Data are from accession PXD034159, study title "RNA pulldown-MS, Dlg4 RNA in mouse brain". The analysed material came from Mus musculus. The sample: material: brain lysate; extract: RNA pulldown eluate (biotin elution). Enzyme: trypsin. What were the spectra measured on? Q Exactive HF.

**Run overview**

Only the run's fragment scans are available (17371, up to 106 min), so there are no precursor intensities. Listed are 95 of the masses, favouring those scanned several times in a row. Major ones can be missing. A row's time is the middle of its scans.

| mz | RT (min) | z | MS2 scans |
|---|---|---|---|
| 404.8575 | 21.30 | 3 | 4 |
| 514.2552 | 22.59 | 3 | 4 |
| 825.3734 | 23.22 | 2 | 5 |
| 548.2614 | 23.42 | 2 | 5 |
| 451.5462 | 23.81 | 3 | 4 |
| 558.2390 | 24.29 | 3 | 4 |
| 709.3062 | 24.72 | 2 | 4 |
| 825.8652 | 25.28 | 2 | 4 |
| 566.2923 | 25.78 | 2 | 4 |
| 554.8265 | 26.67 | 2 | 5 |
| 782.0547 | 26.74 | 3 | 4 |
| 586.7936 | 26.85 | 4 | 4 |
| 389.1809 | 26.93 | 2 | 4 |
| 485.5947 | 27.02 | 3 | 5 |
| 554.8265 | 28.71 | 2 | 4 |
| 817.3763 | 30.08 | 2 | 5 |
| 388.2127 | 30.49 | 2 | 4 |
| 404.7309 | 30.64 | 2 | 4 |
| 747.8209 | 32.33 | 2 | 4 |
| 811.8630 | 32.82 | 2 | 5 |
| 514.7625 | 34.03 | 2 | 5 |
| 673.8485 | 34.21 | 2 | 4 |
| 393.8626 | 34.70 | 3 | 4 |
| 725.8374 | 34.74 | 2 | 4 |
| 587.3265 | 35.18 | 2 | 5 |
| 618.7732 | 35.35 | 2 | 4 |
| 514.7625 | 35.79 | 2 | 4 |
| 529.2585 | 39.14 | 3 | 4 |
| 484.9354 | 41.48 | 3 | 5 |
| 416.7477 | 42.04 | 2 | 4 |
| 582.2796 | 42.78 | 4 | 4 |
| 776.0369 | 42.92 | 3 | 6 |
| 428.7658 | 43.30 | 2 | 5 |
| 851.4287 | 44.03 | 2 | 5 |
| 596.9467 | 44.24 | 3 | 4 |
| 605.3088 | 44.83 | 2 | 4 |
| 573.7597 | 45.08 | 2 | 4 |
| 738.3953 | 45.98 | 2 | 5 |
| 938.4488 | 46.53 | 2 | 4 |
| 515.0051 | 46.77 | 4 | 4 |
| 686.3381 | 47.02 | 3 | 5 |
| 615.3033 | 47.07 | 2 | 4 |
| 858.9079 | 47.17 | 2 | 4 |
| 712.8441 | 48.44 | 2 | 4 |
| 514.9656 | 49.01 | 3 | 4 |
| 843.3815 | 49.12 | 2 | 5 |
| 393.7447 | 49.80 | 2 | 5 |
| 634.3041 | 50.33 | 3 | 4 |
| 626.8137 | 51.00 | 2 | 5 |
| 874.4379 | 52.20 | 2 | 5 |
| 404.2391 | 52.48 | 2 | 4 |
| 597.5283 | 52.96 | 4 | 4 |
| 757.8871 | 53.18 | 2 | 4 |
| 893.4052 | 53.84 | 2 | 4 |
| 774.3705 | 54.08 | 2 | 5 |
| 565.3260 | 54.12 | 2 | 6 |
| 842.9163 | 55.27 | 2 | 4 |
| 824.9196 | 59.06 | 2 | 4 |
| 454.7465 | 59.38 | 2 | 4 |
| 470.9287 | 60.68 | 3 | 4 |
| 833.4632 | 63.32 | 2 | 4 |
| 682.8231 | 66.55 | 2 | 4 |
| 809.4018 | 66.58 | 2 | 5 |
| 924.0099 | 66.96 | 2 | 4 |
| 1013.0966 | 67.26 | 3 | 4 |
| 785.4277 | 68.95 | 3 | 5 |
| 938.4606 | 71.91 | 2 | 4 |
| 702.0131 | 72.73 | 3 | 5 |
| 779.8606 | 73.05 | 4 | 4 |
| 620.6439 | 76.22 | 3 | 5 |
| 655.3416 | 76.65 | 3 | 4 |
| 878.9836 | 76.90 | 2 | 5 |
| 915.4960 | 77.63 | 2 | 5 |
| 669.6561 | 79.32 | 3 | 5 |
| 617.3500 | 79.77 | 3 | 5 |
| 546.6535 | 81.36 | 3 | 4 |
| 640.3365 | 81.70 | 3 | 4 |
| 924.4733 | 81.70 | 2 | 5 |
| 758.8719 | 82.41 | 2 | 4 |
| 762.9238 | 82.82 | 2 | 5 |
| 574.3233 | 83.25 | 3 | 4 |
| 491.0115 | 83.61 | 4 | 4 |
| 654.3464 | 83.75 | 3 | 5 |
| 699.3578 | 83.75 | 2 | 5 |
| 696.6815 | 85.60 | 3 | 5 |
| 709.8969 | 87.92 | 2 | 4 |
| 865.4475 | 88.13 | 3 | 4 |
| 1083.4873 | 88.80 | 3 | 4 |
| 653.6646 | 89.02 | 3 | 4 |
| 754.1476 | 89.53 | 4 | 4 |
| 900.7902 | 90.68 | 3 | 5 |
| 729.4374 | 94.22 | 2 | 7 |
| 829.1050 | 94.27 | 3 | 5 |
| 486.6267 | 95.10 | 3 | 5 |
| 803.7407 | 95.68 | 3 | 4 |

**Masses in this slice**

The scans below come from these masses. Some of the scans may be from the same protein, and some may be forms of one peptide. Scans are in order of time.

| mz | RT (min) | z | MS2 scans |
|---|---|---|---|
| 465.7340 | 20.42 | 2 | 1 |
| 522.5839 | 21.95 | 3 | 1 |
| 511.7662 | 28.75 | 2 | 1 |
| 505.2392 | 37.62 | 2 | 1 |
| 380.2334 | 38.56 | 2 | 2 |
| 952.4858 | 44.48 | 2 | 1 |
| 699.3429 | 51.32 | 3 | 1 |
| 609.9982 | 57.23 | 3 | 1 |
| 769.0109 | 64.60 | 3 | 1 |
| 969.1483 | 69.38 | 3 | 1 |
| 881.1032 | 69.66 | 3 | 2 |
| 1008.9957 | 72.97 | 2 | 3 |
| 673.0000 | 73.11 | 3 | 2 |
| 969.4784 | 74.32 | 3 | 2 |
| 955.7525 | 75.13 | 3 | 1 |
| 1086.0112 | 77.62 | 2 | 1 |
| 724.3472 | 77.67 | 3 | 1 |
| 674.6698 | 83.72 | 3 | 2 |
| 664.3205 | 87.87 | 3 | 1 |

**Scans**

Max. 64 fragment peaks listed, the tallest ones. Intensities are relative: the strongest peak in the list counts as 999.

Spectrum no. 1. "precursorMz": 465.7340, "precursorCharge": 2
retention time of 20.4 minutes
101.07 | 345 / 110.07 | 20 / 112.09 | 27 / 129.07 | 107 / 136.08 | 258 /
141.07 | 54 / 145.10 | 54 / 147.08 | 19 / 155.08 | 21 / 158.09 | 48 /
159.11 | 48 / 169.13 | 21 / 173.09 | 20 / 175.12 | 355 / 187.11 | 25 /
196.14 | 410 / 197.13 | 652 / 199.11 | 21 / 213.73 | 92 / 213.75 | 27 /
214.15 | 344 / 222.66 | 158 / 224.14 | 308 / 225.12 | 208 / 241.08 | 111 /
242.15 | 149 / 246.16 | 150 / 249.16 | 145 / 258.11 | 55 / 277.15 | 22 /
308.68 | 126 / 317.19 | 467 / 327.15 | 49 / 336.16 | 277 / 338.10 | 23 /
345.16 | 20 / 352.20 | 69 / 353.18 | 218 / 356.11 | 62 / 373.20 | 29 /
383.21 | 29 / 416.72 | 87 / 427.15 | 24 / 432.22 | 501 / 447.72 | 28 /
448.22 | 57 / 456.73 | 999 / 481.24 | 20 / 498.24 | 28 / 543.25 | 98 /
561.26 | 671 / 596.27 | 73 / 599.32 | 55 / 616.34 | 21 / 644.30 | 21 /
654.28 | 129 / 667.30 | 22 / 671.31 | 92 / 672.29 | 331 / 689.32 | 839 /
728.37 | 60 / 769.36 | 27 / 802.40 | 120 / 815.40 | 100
Peptide: QLQEDAAR
Confidence: 0.99
Other candidates: nothing close
Interpreted peaks:
101.07	a_1
112.09	imm. R-NH3
158.09	y_1-NH3
175.12	y_1
214.15	a_2
224.14	b_2-H2O
225.12	b_2-NH3
242.15	b_2
246.16	y_2
258.11	internal QE
317.19	y_3
336.16	y_6-H2O++
345.16	y_6++
352.20	b_3-H2O
353.18	b_3-NH3
432.22	y_4
456.73	precursor-H2O++
481.24	b_4-H2O
543.25	y_5-H2O
561.26	y_5
596.27	b_5-H2O
667.30	b_6-H2O
671.31	y_6-H2O
672.29	y_6-NH3
689.32	y_6
802.40	y_7

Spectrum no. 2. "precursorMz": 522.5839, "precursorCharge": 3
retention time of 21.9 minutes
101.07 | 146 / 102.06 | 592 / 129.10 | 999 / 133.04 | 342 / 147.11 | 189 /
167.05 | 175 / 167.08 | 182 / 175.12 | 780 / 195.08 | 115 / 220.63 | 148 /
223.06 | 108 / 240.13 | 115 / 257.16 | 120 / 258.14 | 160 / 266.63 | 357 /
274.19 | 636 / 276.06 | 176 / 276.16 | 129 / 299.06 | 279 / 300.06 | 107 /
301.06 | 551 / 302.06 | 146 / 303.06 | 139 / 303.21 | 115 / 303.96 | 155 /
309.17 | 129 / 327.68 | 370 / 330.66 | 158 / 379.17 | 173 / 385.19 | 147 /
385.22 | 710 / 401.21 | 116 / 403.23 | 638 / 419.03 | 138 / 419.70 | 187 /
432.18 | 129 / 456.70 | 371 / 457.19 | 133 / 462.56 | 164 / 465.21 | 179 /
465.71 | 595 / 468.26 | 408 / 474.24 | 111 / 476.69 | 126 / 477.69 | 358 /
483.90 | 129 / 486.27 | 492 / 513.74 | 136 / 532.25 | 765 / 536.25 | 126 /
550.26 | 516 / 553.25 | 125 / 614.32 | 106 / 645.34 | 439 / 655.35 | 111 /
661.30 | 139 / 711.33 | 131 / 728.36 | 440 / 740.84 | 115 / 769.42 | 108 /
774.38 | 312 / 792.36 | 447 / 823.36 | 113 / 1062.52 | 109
Peptide: KQQM[+15.9949]LENQM[+15.9949]EVR
Confidence: 0.99
Other candidates: nothing close
Interpreted peaks:
101.07	imm. Q
102.06	imm. E
175.12	y_1
240.13	b_2-NH3
257.16	b_2
266.63	b_4++
274.19	y_2
330.66	y_5-H2O++
385.22	b_3
403.23	y_3
468.26	b_4-CH4SO
486.27	y_4-CH4SO
532.25	b_4
550.26	y_4
645.34	b_5
661.30	y_5-NH3
728.36	y_6-CH4SO
774.38	b_6
792.36	y_6

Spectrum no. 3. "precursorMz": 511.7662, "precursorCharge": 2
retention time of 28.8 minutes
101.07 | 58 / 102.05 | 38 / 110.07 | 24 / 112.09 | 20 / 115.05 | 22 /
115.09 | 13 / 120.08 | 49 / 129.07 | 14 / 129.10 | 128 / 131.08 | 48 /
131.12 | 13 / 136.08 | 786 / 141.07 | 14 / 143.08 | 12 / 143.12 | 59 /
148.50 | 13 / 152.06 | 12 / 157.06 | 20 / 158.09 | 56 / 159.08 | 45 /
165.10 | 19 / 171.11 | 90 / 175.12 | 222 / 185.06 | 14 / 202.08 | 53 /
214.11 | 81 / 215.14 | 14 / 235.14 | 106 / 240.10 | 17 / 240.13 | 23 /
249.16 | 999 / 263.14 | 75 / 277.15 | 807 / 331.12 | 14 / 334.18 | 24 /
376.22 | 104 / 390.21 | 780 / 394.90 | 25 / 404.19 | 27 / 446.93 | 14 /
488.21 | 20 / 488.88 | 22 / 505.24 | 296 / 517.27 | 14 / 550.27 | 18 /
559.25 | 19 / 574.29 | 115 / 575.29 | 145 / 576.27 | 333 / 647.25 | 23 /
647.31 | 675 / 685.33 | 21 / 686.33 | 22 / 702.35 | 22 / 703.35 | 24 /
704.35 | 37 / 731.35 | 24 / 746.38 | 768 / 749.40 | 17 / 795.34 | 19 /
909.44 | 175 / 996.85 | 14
Peptide: IYVAAN[+0.9840]SGAR
Confidence: 0.99
Other candidates: nothing close
Interpreted peaks:
101.07	internal GA-CO
112.09	imm. R-NH3
115.09	internal AA-CO
129.07	internal GA
136.08	imm. Y
143.08	internal AA
143.12	internal VA-CO
158.09	y_1-NH3
171.11	internal VA
175.12	y_1
235.14	internal YV-CO
249.16	a_2
263.14	internal YV
277.15	b_2
331.12	internal AN[+0.9840]SG
334.18	internal YVA
376.22	b_3
390.21	y_4
488.21	y_5-NH3
505.24	y_5
559.25	y_6-NH3
576.27	y_6
647.31	y_7
746.38	y_8
909.44	y_9

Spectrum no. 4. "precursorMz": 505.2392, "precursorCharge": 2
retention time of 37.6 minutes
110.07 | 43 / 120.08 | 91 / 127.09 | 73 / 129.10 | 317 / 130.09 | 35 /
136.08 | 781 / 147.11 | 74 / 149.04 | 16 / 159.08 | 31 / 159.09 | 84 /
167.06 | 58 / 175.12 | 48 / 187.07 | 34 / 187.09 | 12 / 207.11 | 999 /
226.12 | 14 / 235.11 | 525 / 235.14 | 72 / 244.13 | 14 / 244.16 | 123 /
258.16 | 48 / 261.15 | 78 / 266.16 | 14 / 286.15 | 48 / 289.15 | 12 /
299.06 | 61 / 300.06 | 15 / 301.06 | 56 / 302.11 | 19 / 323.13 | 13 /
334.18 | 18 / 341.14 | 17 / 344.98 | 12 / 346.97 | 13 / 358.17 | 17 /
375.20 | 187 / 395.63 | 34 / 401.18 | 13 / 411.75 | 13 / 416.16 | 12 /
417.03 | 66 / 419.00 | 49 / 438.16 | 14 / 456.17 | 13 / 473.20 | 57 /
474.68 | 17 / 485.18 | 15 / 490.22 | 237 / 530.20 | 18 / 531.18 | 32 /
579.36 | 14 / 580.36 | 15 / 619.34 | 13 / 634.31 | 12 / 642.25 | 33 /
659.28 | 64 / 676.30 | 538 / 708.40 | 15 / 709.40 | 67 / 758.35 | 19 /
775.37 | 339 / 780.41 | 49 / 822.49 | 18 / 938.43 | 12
Peptide: AYVWDNNK
Confidence: 0.99
Other candidates: nothing close
Interpreted peaks:
129.10	y_1-H2O
130.09	y_1-NH3
136.08	imm. Y
147.11	y_1
159.09	imm. W
207.11	a_2
235.11	b_2
244.13	y_2-NH3
258.16	internal VW-CO
261.15	y_2
286.15	internal VW
302.11	internal WD
334.18	b_3
358.17	y_3-NH3
375.20	y_3
401.18	internal VWD
416.16	internal WDN
473.20	y_4-NH3
490.22	y_4
530.20	internal WDNN
659.28	y_5-NH3
676.30	y_5
758.35	y_6-NH3
775.37	y_6
938.43	y_7

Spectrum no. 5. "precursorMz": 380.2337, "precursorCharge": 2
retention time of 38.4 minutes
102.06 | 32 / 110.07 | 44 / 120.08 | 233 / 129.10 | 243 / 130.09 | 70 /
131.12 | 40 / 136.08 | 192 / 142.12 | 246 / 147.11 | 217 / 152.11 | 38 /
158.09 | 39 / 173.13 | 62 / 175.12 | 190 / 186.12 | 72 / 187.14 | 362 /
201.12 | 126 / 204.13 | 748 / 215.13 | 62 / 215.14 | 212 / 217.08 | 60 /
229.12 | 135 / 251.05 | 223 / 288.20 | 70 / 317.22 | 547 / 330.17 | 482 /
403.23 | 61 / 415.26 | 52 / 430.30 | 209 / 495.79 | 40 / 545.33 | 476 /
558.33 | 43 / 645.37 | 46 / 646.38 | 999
Peptide: ITDIIGK
Confidence: 0.99
Other candidates: nothing close
Interpreted peaks:
129.10	y_1-H2O
130.09	y_1-NH3
147.11	y_1
186.12	y_2-H2O
187.14	a_2
201.12	internal DI-CO
204.13	y_2
215.14	b_2
217.08	internal TD
229.12	internal DI
317.22	y_3
330.17	b_3
430.30	y_4
545.33	y_5
646.38	y_6

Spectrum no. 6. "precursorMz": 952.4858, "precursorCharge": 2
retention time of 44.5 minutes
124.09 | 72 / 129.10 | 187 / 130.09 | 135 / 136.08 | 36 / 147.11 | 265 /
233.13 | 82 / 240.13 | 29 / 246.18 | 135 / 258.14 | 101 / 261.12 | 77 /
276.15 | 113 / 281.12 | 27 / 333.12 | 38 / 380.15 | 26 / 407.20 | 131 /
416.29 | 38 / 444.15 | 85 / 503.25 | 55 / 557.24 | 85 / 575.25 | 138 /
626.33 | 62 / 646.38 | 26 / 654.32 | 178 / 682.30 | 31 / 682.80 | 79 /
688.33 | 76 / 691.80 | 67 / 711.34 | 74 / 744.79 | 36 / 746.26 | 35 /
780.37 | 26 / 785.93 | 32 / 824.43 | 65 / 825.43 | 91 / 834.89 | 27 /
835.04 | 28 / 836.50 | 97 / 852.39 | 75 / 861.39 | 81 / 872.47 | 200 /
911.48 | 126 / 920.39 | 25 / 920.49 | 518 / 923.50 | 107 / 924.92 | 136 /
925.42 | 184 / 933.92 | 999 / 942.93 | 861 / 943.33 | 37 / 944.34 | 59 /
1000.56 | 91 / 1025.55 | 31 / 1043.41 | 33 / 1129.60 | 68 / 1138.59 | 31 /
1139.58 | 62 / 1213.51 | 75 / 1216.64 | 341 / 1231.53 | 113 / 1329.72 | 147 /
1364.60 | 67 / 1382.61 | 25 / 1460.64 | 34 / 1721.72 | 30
Peptide: EGM[+15.9949]QLISEKPETEAVVK
Confidence: 0.99
Other candidates: nothing close
Interpreted peaks:
129.10	y_1-H2O
130.09	y_1-NH3
147.11	y_1
246.18	y_2
333.12	internal GM[+15.9949]Q
416.29	y_4
444.15	b_4-H2O
557.24	b_5-H2O
575.25	b_5
646.38	y_6
688.33	b_6
780.37	b_14++
785.93	y_14++
872.47	y_8
920.49	precursor-CH4SO++
1000.56	y_9
1129.60	y_10
1216.64	y_11
1329.72	y_12

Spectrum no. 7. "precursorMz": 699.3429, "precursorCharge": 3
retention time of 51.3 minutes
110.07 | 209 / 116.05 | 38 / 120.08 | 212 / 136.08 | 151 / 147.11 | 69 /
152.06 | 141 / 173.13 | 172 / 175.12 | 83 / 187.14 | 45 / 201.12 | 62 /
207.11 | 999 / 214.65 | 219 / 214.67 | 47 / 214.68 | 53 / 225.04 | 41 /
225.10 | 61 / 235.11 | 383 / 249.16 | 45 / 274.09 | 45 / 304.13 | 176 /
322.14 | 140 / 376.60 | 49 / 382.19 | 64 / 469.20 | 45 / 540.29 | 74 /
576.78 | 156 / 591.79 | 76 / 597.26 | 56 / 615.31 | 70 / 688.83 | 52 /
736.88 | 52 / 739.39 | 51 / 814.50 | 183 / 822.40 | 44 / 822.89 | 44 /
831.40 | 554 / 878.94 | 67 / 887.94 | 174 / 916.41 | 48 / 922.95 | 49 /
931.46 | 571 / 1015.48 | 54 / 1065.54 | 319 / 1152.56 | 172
Peptide: SFSLGDLSHSPQTAQHVER
Confidence: 0.99
Other candidates: nothing close
Interpreted peaks:
110.07	imm. H
120.08	imm. F
173.13	internal SL-CO
175.12	y_1
201.12	internal SL
207.11	a_2
225.10	internal SH
235.11	b_2
304.13	b_3-H2O
322.14	b_3
540.29	y_4
688.83	y_12++
739.39	y_6
822.40	y_15-H2O++
822.89	y_15-NH3++
831.40	y_15++
878.94	y_16-H2O++
887.94	y_16++
922.95	y_17-NH3++
931.46	y_17++
1065.54	y_9

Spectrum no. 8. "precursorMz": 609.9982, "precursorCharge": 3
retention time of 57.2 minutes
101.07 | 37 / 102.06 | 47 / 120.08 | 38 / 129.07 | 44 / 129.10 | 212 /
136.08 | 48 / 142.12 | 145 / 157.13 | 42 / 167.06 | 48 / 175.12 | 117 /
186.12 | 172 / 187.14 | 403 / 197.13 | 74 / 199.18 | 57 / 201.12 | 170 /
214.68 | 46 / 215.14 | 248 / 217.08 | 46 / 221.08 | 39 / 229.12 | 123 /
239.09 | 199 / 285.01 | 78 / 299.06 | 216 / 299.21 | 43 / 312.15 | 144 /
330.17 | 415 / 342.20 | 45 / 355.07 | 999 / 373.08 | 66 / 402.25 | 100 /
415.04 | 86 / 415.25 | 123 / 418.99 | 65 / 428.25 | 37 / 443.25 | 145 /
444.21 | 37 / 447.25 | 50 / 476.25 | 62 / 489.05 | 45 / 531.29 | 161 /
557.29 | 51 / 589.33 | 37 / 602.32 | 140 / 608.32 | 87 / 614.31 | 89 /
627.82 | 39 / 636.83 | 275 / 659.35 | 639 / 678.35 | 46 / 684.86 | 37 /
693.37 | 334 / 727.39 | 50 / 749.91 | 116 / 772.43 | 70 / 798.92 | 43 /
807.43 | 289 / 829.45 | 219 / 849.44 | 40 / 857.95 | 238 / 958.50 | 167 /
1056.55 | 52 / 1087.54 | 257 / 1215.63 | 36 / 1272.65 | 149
Relative to scan 5, the neutral mass is about 1068.52 Da heavier. Recurring here: scan 5's b_2 and b_3. Shifted by that mass: scan 5's y_1 to 1215.63 (y_11 here), y_2 to 1272.65 (y_12 here).
Peptide: ITDIIGKEEGLGAENLR
Confidence: 0.99
Other candidates: nothing close
Interpreted peaks:
101.07	internal GA-CO
102.06	imm. E
129.07	internal GA
175.12	y_1
186.12	internal GK
187.14	a_2
197.13	b_2-H2O
201.12	internal DI-CO
215.14	b_2
217.08	internal TD
229.12	internal DI
299.21	internal IGK
312.15	b_3-H2O
330.17	b_3
342.20	internal DII
402.25	y_3
415.25	a_4
428.25	internal IGKE
443.25	b_4
444.21	internal GKEE
531.29	y_4
602.32	y_5
608.32	y_11++
627.82	y_12-H2O++
636.83	y_12++
659.35	y_6
684.86	y_13-NH3++
693.37	y_13++
749.91	y_14++
772.43	y_7
798.92	y_15-NH3++
807.43	y_15++
829.45	y_8
849.44	y_16-NH3++
857.95	y_16++
958.50	y_9
1056.55	b_10
1087.54	y_10
1215.63	y_11
1272.65	y_12

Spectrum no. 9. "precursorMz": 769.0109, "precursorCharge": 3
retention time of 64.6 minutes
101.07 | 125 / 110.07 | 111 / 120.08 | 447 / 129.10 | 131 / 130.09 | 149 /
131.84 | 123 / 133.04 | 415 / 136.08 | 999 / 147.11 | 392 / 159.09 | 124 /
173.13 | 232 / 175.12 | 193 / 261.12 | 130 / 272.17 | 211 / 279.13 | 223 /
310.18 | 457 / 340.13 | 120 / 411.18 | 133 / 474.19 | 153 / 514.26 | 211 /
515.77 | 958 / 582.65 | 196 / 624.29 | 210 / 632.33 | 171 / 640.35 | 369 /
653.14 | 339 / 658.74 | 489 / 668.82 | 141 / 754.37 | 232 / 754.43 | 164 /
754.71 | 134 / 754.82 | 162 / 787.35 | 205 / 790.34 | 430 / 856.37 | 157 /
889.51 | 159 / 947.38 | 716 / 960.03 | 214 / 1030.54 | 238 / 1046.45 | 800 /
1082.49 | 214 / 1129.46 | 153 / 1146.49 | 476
Peptide: SWHNVYC[+57.0215]VINNQEM[+15.9949]GFYK
Confidence: 0.99
Other candidates: nothing close
Interpreted peaks:
101.07	imm. Q
110.07	imm. H
120.08	imm. F
129.10	y_1-H2O
130.09	y_1-NH3
133.04	imm. C(cam)
136.08	imm. Y
147.11	y_1
159.09	imm. W
310.18	y_2
411.18	b_3
474.19	b_7++
514.26	y_4
624.29	b_5
787.35	b_6
790.34	y_6
947.38	b_7
1046.45	b_8
1082.49	y_9-CH4SO
1129.46	y_9-NH3
1146.49	y_9

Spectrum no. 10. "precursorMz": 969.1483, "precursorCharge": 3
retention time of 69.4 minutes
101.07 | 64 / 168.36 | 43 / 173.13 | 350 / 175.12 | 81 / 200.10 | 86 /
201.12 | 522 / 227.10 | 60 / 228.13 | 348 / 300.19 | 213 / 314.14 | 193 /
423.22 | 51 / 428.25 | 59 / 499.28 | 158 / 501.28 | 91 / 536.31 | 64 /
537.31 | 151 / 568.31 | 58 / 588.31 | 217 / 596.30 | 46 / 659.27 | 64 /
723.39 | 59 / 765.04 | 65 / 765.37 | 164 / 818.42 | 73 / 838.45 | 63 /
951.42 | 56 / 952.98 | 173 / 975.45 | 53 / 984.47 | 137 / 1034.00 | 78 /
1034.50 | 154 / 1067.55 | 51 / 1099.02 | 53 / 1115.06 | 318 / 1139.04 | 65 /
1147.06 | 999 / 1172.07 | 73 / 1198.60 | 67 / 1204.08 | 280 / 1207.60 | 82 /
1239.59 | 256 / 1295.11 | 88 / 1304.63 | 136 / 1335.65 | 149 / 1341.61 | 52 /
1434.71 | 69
Peptide: SLVQANPEVAM[+15.9949]DSIVHMTQHISPTQR
Confidence: 0.99
Other candidates: nothing close
Interpreted peaks:
101.07	imm. Q
173.13	a_2
175.12	y_1
200.10	internal QA
201.12	b_2
227.10	internal PE
228.13	internal VQ
300.19	b_3
314.14	internal QAN
428.25	b_4
499.28	b_5
501.28	y_4
588.31	y_5
596.30	b_6-NH3
659.27	internal PEVAM[+15.9949]D
838.45	y_7
984.47	y_17++
1034.00	y_18++
1034.50	b_19++
1067.55	y_9
1115.06	y_20-CH4SO++
1147.06	y_20++
1172.07	y_21-CH4SO++
1198.60	y_10
1204.08	y_21++
1239.59	y_22++
1295.11	y_23-NH3++
1335.65	y_11
1341.61	b_13-NH3
1434.71	y_12

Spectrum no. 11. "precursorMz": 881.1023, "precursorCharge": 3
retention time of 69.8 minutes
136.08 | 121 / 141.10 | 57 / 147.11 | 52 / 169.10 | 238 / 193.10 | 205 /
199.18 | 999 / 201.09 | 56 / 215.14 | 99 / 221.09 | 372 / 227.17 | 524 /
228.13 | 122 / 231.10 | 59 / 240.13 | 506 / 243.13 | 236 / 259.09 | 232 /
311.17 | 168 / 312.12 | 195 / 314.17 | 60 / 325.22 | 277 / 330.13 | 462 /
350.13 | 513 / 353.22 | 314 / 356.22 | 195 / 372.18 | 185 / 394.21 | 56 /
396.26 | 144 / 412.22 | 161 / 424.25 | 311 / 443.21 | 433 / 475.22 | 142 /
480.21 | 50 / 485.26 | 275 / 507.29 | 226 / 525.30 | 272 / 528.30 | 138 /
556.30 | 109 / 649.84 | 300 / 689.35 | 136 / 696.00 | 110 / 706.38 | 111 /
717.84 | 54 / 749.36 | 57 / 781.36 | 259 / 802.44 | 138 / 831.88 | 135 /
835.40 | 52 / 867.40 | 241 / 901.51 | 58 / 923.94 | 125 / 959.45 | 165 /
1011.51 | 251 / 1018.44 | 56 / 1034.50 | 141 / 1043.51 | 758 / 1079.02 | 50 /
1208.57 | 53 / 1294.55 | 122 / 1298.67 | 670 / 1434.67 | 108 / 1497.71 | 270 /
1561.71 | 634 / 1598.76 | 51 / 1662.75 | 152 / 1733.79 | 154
Peptide: IIEEAPAAIATPAVFEHM[+15.9949]EQC[+57.0215]AVK
Confidence: 0.99
Other candidates: nothing close
Interpreted peaks:
147.11	y_1
199.18	a_2
227.17	b_2
240.13	internal APA
311.17	internal APAA
312.12	internal EEA-H2O
330.13	internal EEA
353.22	internal PAAI
356.22	b_3
372.18	internal IEE
424.25	internal PAAIA
443.21	internal IEEA
485.26	b_4
525.30	internal PAAIAT
528.30	a_5
556.30	b_5
706.38	b_7-H2O
749.36	y_13-CH4SO++
781.36	y_13++
831.88	y_14++
835.40	y_15-CH4SO++
867.40	y_15++
923.94	y_16++
959.45	y_17++
1011.51	y_19-CH4SO++
1018.44	y_8
1034.50	y_19-H2O++
1043.51	y_19++
1079.02	y_20++
1294.55	y_10
1497.71	y_13-CH4SO
1561.71	y_13
1598.76	y_14-CH4SO
1662.75	y_14
1733.79	y_15

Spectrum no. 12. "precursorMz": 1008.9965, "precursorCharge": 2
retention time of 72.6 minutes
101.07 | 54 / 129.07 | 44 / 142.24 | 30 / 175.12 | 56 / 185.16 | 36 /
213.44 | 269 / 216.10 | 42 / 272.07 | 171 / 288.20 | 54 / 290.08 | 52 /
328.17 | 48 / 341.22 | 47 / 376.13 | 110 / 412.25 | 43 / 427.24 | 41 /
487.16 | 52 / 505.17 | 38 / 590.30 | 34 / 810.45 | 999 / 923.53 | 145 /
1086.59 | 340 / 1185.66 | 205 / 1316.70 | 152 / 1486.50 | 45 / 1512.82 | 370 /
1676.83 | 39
Peptide: EC[+57.0215]SQPVMVYIPPQAELR
Confidence: 0.99
Other candidates: nothing close
Interpreted peaks:
101.07	imm. Q
175.12	y_1
216.10	internal SQ
272.07	b_2-H2O
288.20	y_2
290.08	b_2
328.17	internal PVM
376.13	internal C[+57.0215]SQ
427.24	internal PVMV
487.16	b_4-H2O
505.17	b_4
590.30	internal PVMVY
810.45	y_7
923.53	y_8
1086.59	y_9
1185.66	y_10
1316.70	y_11
1512.82	y_13

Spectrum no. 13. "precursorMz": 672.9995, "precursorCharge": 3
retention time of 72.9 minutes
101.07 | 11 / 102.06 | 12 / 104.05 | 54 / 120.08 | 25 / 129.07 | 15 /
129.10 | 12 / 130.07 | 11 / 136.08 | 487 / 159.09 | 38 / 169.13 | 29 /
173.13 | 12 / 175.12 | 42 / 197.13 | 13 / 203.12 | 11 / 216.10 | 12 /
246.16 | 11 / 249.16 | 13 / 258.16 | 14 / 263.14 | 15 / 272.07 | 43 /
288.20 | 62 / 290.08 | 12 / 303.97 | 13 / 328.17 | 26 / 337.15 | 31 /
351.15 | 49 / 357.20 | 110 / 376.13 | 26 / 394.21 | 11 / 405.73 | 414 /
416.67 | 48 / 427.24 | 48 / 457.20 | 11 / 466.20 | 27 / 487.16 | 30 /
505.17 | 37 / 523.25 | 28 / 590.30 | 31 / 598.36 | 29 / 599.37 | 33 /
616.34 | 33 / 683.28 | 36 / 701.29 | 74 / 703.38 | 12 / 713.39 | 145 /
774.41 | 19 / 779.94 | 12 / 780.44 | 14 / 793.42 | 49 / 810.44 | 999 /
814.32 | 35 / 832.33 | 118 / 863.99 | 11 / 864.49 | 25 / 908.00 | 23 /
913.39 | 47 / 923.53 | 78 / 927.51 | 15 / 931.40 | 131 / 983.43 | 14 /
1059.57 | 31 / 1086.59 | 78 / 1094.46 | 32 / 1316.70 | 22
The same neutral mass as scan 12, at another charge and at about the same time. Recurring here: scan 12's b_2, b_4, y_1, y_2, y_7, y_8, y_9 and y_11.
Peptide: EC[+57.0215]SQPVMVYIPPQAELR
Confidence: 0.99
Other candidates: nothing close
Interpreted peaks:
101.07	imm. Q
102.06	a_1
104.05	imm. M
136.08	imm. Y
169.13	internal PV-CO
175.12	y_1
197.13	internal PV
216.10	internal SQ
263.14	internal VY
272.07	b_2-H2O
288.20	y_2
290.08	b_2
328.17	internal PVM
357.20	y_6++
376.13	internal C[+57.0215]SQ
394.21	internal PPQA
405.73	y_7++
427.24	internal PVMV
487.16	b_4-H2O
505.17	b_4
523.25	internal PPQAE
590.30	internal PVMVY
616.34	y_5
683.28	b_6-H2O
701.29	b_6
703.38	internal PVMVYI
713.39	y_6
793.42	y_7-NH3
810.44	y_7
814.32	b_7-H2O
832.33	b_7
913.39	b_8-H2O
923.53	y_8
931.40	b_8
1086.59	y_9
1094.46	b_9
1316.70	y_11

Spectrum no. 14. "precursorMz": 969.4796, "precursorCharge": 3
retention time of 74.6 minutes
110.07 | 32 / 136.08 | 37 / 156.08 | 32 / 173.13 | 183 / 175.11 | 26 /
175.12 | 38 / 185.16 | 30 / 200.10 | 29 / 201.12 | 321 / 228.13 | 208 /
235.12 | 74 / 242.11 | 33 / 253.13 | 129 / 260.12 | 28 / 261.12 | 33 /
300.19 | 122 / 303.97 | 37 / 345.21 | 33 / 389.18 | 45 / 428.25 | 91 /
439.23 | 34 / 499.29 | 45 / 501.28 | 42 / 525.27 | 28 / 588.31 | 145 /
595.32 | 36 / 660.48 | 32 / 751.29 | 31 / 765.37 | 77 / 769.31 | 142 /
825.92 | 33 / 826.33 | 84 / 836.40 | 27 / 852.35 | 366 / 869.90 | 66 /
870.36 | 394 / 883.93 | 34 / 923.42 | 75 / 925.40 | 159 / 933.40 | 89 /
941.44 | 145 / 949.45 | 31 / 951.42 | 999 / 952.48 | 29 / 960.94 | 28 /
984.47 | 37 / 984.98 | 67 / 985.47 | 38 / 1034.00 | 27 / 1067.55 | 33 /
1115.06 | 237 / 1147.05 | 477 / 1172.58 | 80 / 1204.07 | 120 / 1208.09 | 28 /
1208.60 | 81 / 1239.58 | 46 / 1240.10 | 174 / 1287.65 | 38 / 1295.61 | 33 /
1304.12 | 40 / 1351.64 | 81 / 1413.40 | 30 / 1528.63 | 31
Peptide: SLVQANPEVAMDSIVHM[+15.9949]TQHISPTQR isolated at M+1
Confidence: 0.99
Other candidates: nothing close
Interpreted peaks:
110.07	imm. H
173.13	a_2
175.12	y_1
201.12	b_2
300.19	b_3
428.25	b_4
499.29	b_5
501.28	y_4
588.31	y_5
595.32	b_6-H2O
825.92	y_14++
952.48	y_17-CH4SO++
984.47	y_17++
984.98	y_17++ isotope
1034.00	y_18++
1067.55	y_9
1115.06	y_20-CH4SO++
1147.05	y_20++
1204.07	y_21++
1239.58	y_22++
1287.65	y_11-CH4SO
1351.64	y_11

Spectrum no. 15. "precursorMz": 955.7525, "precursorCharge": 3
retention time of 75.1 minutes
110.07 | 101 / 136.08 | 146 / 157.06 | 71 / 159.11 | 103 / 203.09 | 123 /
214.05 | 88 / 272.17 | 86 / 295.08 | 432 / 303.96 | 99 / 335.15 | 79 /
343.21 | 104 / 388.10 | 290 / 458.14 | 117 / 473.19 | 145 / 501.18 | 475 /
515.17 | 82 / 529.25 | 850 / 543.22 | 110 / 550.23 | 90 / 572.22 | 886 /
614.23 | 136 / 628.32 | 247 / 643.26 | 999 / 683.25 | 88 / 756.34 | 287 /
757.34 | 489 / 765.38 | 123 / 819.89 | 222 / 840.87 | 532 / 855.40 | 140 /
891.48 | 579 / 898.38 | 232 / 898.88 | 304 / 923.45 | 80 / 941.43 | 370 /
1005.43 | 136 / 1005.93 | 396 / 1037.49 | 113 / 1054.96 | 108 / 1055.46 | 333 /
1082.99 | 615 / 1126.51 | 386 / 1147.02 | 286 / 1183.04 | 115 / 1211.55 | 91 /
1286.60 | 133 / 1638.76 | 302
Peptide: M[+15.9949]M[+15.9949]YGVSPWGDAPIDFENSAHVPC[+57.0215]PR
Confidence: 0.99
Other candidates: nothing close
Interpreted peaks:
110.07	imm. H
136.08	imm. Y
272.17	y_2
295.08	b_2
458.14	b_3
515.17	b_4
529.25	y_4
550.23	b_5-CH4SO
614.23	b_5
628.32	y_5
683.25	b_6-H2O
765.38	y_6
819.89	y_14++
855.40	y_15++
923.45	y_8
941.43	y_17++
1037.49	y_9
1082.99	y_19++
1126.51	y_20++
1638.76	y_14

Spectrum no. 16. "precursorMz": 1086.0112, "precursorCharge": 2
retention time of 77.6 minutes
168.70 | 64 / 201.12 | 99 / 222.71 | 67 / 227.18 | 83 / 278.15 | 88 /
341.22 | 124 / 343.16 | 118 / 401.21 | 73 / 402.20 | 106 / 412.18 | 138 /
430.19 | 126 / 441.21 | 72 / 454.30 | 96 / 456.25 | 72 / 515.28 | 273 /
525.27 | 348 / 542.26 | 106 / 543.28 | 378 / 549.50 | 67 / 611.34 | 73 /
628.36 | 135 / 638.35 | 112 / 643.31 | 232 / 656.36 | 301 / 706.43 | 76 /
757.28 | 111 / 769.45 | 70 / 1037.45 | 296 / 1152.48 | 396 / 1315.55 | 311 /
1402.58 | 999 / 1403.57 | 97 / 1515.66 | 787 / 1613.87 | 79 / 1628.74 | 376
Peptide: LSDGGLLLSYDGSSYTTYMK
Confidence: 0.99
Other candidates: nothing close
Interpreted peaks:
201.12	b_2
227.18	internal LL
278.15	y_2
341.22	internal GGLL
343.16	internal DGGL
402.20	a_5
412.18	b_5-H2O
430.19	b_5
441.21	y_3
515.28	a_6
525.27	b_6-H2O
542.26	y_4
543.28	b_6
628.36	a_7
638.35	b_7-H2O
643.31	y_5
656.36	b_7
769.45	b_8
1037.45	y_9
1152.48	y_10
1315.55	y_11
1402.58	y_12
1515.66	y_13
1628.74	y_14

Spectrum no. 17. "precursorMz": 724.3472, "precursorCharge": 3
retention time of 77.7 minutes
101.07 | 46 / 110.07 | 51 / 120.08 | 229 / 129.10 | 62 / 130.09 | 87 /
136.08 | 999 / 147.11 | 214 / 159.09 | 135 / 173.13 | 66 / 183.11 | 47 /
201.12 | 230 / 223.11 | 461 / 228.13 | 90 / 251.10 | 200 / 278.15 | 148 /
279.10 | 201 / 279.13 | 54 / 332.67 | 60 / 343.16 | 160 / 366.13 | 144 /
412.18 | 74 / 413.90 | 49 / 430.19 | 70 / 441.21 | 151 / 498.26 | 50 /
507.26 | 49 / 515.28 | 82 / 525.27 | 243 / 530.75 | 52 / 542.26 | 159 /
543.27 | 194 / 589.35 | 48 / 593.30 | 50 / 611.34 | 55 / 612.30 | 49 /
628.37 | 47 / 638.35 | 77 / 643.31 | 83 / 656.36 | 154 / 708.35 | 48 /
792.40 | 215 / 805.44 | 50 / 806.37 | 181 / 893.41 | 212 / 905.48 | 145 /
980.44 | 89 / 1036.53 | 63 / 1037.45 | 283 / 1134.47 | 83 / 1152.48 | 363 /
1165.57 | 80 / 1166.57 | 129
The same neutral mass as scan 16, at another charge and at about the same time. Recurring here: scan 16's b_6, b_7, y_2, y_3, y_4, y_5, y_9 and y_10.
Peptide: LSDGGLLLSYDGSSYTTYMK
Confidence: 0.99
Other candidates: nothing close
Interpreted peaks:
129.10	y_1-H2O
130.09	y_1-NH3
136.08	imm. Y
147.11	y_1
173.13	a_2
183.11	b_2-H2O
201.12	b_2
223.11	internal SY-CO
228.13	internal GGL
251.10	internal SY
278.15	y_2
279.10	internal YD
343.16	internal DGGL
366.13	internal SYD
412.18	b_5-H2O
430.19	b_5
441.21	y_3
515.28	a_6
525.27	b_6-H2O
542.26	y_4
543.27	b_6
628.37	a_7
638.35	b_7-H2O
643.31	y_5
656.36	b_7
806.37	y_6
893.41	y_7
980.44	y_8
1037.45	y_9
1134.47	y_10-H2O
1152.48	y_10

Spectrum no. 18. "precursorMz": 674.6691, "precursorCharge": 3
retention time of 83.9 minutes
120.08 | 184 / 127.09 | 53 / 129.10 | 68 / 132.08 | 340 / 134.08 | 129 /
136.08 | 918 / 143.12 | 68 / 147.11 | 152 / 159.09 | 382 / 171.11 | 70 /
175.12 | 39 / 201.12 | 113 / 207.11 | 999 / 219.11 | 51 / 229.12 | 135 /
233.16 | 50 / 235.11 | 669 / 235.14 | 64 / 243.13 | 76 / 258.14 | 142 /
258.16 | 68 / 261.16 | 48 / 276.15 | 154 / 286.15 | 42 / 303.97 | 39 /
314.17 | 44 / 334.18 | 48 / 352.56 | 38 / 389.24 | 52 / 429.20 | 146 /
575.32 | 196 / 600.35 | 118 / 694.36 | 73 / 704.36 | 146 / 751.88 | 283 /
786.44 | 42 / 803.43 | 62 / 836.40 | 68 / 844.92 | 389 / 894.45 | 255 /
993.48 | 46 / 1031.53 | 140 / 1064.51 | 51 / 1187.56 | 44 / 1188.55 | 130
Against scan 4, this peptide measures about 1012.52 Da heavier. The peaks in common include scan 4's b_2, b_3 and y_1.
Peptide: AYVWDNNKDLVEWLEK
Confidence: 0.99
Other candidates: nothing close
Interpreted peaks:
129.10	y_1-H2O
136.08	imm. Y
147.11	y_1
159.09	imm. W
201.12	internal DL-CO
207.11	a_2
229.12	internal DL
235.11	b_2
243.13	internal LE
258.14	y_2-H2O
258.16	internal VW-CO
276.15	y_2
286.15	internal VW
334.18	b_3
389.24	y_3
575.32	y_4
694.36	y_11++
704.36	y_5
751.88	y_12++
803.43	y_6
836.40	y_13-NH3++
844.92	y_13++
894.45	y_14++
1031.53	y_8

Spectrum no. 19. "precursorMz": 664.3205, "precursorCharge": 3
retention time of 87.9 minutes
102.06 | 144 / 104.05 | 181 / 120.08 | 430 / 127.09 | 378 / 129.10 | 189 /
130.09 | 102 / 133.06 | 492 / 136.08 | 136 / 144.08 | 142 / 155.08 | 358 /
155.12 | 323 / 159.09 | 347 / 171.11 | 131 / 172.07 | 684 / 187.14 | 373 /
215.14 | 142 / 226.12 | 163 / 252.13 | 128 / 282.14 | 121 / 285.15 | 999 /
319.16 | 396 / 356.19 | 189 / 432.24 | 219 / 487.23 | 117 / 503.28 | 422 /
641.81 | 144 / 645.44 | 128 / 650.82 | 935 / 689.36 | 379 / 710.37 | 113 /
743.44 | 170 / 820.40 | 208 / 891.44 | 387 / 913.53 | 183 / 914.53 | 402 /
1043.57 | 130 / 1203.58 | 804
Peptide: NGIAFMGPPSQAMWALGDK
Confidence: 0.99
Other candidates: nothing close
Interpreted peaks:
104.05	imm. M
120.08	imm. F
127.09	internal GP-CO
129.10	y_1-H2O
130.09	y_1-NH3
144.08	a_2
155.08	internal GP
159.09	imm. W
171.11	internal GI
172.07	b_2
252.13	internal GPP
282.14	internal PPS
285.15	b_3
319.16	y_3
356.19	b_4
432.24	y_4
503.28	y_5
641.81	y_12-H2O++
650.82	y_12++
689.36	y_6
820.40	y_7
891.44	y_8
1203.58	y_11

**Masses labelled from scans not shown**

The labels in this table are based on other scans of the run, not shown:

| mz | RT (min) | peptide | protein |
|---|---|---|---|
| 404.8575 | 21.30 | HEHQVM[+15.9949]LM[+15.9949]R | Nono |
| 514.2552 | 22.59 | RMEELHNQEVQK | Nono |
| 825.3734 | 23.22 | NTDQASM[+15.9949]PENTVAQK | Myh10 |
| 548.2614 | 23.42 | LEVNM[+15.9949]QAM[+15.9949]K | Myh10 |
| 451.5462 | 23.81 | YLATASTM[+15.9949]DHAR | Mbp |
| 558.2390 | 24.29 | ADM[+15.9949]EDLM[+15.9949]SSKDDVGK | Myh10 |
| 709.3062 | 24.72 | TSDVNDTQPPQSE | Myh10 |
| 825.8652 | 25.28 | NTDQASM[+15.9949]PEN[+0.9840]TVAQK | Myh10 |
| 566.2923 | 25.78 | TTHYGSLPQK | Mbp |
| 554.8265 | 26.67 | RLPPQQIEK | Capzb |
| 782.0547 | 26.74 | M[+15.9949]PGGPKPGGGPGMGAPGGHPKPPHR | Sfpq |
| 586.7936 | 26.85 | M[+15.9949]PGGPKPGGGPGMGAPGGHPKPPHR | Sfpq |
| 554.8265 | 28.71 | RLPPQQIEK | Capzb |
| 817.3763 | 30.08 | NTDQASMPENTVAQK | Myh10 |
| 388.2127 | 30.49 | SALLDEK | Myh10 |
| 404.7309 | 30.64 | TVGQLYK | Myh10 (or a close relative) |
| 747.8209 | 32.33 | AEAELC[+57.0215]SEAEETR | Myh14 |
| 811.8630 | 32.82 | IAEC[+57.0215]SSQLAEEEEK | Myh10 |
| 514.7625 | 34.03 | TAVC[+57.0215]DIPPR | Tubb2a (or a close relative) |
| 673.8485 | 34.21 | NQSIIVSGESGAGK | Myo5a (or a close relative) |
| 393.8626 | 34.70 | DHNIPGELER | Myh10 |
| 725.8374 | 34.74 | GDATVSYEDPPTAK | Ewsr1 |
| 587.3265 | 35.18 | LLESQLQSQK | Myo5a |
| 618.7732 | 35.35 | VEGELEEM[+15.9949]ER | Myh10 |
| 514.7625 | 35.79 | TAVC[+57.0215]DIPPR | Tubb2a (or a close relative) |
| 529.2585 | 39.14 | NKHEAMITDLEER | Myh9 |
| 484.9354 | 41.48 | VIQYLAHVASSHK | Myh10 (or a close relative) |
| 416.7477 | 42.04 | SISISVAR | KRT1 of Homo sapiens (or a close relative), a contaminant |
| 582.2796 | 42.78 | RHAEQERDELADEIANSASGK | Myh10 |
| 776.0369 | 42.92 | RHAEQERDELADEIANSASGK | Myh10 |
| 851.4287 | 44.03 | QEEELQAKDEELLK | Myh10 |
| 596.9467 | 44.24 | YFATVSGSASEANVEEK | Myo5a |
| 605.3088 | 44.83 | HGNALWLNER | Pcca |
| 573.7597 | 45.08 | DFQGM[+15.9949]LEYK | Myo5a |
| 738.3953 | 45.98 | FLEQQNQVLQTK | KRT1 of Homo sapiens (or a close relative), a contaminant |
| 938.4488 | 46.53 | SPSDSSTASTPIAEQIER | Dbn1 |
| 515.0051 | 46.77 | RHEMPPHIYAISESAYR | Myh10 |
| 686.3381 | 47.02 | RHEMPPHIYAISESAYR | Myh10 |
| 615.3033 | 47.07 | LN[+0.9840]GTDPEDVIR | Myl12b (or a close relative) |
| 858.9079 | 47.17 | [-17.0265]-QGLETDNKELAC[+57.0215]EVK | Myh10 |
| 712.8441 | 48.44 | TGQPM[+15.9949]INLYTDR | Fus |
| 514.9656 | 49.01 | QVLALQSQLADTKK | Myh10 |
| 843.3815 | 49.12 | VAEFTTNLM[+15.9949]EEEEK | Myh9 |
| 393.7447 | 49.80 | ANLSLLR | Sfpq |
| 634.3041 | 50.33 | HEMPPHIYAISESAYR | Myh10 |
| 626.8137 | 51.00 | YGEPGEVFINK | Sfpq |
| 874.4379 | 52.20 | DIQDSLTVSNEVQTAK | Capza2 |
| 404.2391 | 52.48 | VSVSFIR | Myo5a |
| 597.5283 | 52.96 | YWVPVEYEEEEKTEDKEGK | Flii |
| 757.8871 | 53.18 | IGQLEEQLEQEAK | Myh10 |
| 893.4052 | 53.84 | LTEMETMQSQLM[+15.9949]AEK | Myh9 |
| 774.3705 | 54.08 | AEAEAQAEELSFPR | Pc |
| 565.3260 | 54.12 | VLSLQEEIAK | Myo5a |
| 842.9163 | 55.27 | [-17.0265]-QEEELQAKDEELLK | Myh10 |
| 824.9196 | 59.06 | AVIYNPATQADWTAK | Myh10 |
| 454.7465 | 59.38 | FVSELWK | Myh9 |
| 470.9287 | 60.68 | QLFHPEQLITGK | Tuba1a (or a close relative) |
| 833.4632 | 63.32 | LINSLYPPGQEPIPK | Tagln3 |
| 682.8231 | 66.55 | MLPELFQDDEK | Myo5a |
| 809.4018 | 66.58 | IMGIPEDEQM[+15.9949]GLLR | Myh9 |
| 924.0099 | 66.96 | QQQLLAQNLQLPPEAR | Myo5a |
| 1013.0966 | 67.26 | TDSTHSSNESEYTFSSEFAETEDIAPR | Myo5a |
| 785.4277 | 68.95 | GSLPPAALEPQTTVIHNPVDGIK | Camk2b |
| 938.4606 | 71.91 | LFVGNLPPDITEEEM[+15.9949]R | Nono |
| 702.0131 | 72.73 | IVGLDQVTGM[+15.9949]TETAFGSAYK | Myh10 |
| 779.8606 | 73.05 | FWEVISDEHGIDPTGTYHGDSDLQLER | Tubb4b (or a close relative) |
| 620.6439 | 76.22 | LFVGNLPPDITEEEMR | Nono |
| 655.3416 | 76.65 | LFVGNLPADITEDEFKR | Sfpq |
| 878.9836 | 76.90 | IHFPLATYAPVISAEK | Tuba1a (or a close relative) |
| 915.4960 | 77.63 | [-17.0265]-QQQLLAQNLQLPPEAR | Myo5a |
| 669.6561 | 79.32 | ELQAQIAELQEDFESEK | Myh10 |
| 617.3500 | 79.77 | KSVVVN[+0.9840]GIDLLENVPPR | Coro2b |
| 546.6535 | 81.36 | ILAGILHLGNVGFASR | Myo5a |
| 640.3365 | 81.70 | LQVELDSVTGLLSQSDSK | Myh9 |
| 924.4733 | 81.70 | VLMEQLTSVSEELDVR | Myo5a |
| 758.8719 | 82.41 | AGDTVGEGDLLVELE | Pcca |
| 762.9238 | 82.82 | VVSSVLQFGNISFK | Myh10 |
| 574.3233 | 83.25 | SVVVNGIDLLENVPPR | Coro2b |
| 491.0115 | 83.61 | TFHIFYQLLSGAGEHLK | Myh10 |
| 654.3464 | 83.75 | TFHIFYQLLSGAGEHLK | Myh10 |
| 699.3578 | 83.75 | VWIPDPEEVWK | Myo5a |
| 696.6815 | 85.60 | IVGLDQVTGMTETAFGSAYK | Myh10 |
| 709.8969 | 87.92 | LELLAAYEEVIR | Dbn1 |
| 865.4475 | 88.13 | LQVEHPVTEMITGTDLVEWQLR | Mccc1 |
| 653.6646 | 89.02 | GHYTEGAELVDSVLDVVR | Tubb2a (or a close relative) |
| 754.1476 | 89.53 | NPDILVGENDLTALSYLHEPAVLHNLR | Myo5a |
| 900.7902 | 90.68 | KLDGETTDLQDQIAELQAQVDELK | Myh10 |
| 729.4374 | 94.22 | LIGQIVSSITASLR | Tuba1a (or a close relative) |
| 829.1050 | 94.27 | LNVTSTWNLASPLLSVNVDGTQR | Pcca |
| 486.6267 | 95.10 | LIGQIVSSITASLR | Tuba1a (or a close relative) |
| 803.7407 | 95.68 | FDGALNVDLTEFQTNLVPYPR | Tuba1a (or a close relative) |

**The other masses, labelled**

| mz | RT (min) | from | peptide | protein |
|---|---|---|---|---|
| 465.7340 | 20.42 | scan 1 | QLQEDAAR | Sptbn1 |
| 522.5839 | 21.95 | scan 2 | KQQM[+15.9949]LENQM[+15.9949]EVR | Sptbn1 |
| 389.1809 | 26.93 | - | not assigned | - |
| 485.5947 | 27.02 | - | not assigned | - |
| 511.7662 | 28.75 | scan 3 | IYVAAN[+0.9840]SGAR | Acaca |
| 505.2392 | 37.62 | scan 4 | AYVWDNNK | Acaca |
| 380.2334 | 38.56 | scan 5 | ITDIIGK | Acaca (or a close relative) |
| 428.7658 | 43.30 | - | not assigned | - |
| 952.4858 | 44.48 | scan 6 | EGM[+15.9949]QLISEKPETEAVVK | Sptbn1 |
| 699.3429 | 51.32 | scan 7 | SFSLGDLSHSPQTAQHVER | Ccdc177 |
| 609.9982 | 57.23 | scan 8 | ITDIIGKEEGLGAENLR | Acaca |
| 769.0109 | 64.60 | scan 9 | SWHNVYC[+57.0215]VINNQEM[+15.9949]GFYK | Sptbn1 |
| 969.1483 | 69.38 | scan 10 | SLVQANPEVAM[+15.9949]DSIVHMTQHISPTQR | Acaca |
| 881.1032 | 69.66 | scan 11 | IIEEAPAAIATPAVFEHM[+15.9949]EQC[+57.0215]AVK | Acaca |
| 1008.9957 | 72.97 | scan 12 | EC[+57.0215]SQPVMVYIPPQAELR | Acaca |
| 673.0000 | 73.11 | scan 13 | EC[+57.0215]SQPVMVYIPPQAELR | Acaca |
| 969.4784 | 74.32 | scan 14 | SLVQANPEVAMDSIVHM[+15.9949]TQHISPTQR isolated at M+1 | Acaca |
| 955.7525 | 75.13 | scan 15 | M[+15.9949]M[+15.9949]YGVSPWGDAPIDFENSAHVPC[+57.0215]PR | Acaca |
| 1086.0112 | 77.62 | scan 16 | LSDGGLLLSYDGSSYTTYMK | Acaca |
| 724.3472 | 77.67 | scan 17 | LSDGGLLLSYDGSSYTTYMK | Acaca |
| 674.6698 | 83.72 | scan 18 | AYVWDNNKDLVEWLEK | Acaca |
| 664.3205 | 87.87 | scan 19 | NGIAFMGPPSQAMWALGDK | Acaca |
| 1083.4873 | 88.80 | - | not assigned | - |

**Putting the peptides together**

- Scans 1, 2, 6 and 9: 4 peptides of Spectrin beta chain, non-erythrocytic 1 (Sptbn1, Q62261). These scans cover residues 1336-1352, 1421-1432, 1862-1869 and 2220-2237 of its 2363 residues.
- Scans 3, 4, 5, 8, 10, 11, 12, 13, 14, 15, 16, 17, 18 and 19: 11 peptides of Acetyl-CoA carboxylase 1 (Acaca, Q5SWU9). These scans cover residues 224-242, 386-409, 477-501, 708-727, 1713-1722, 1781-1797, 2072-2088, 2260-2275 and 2305-2330 of its 2345 residues. 1 of the peptides could also come from a close relative.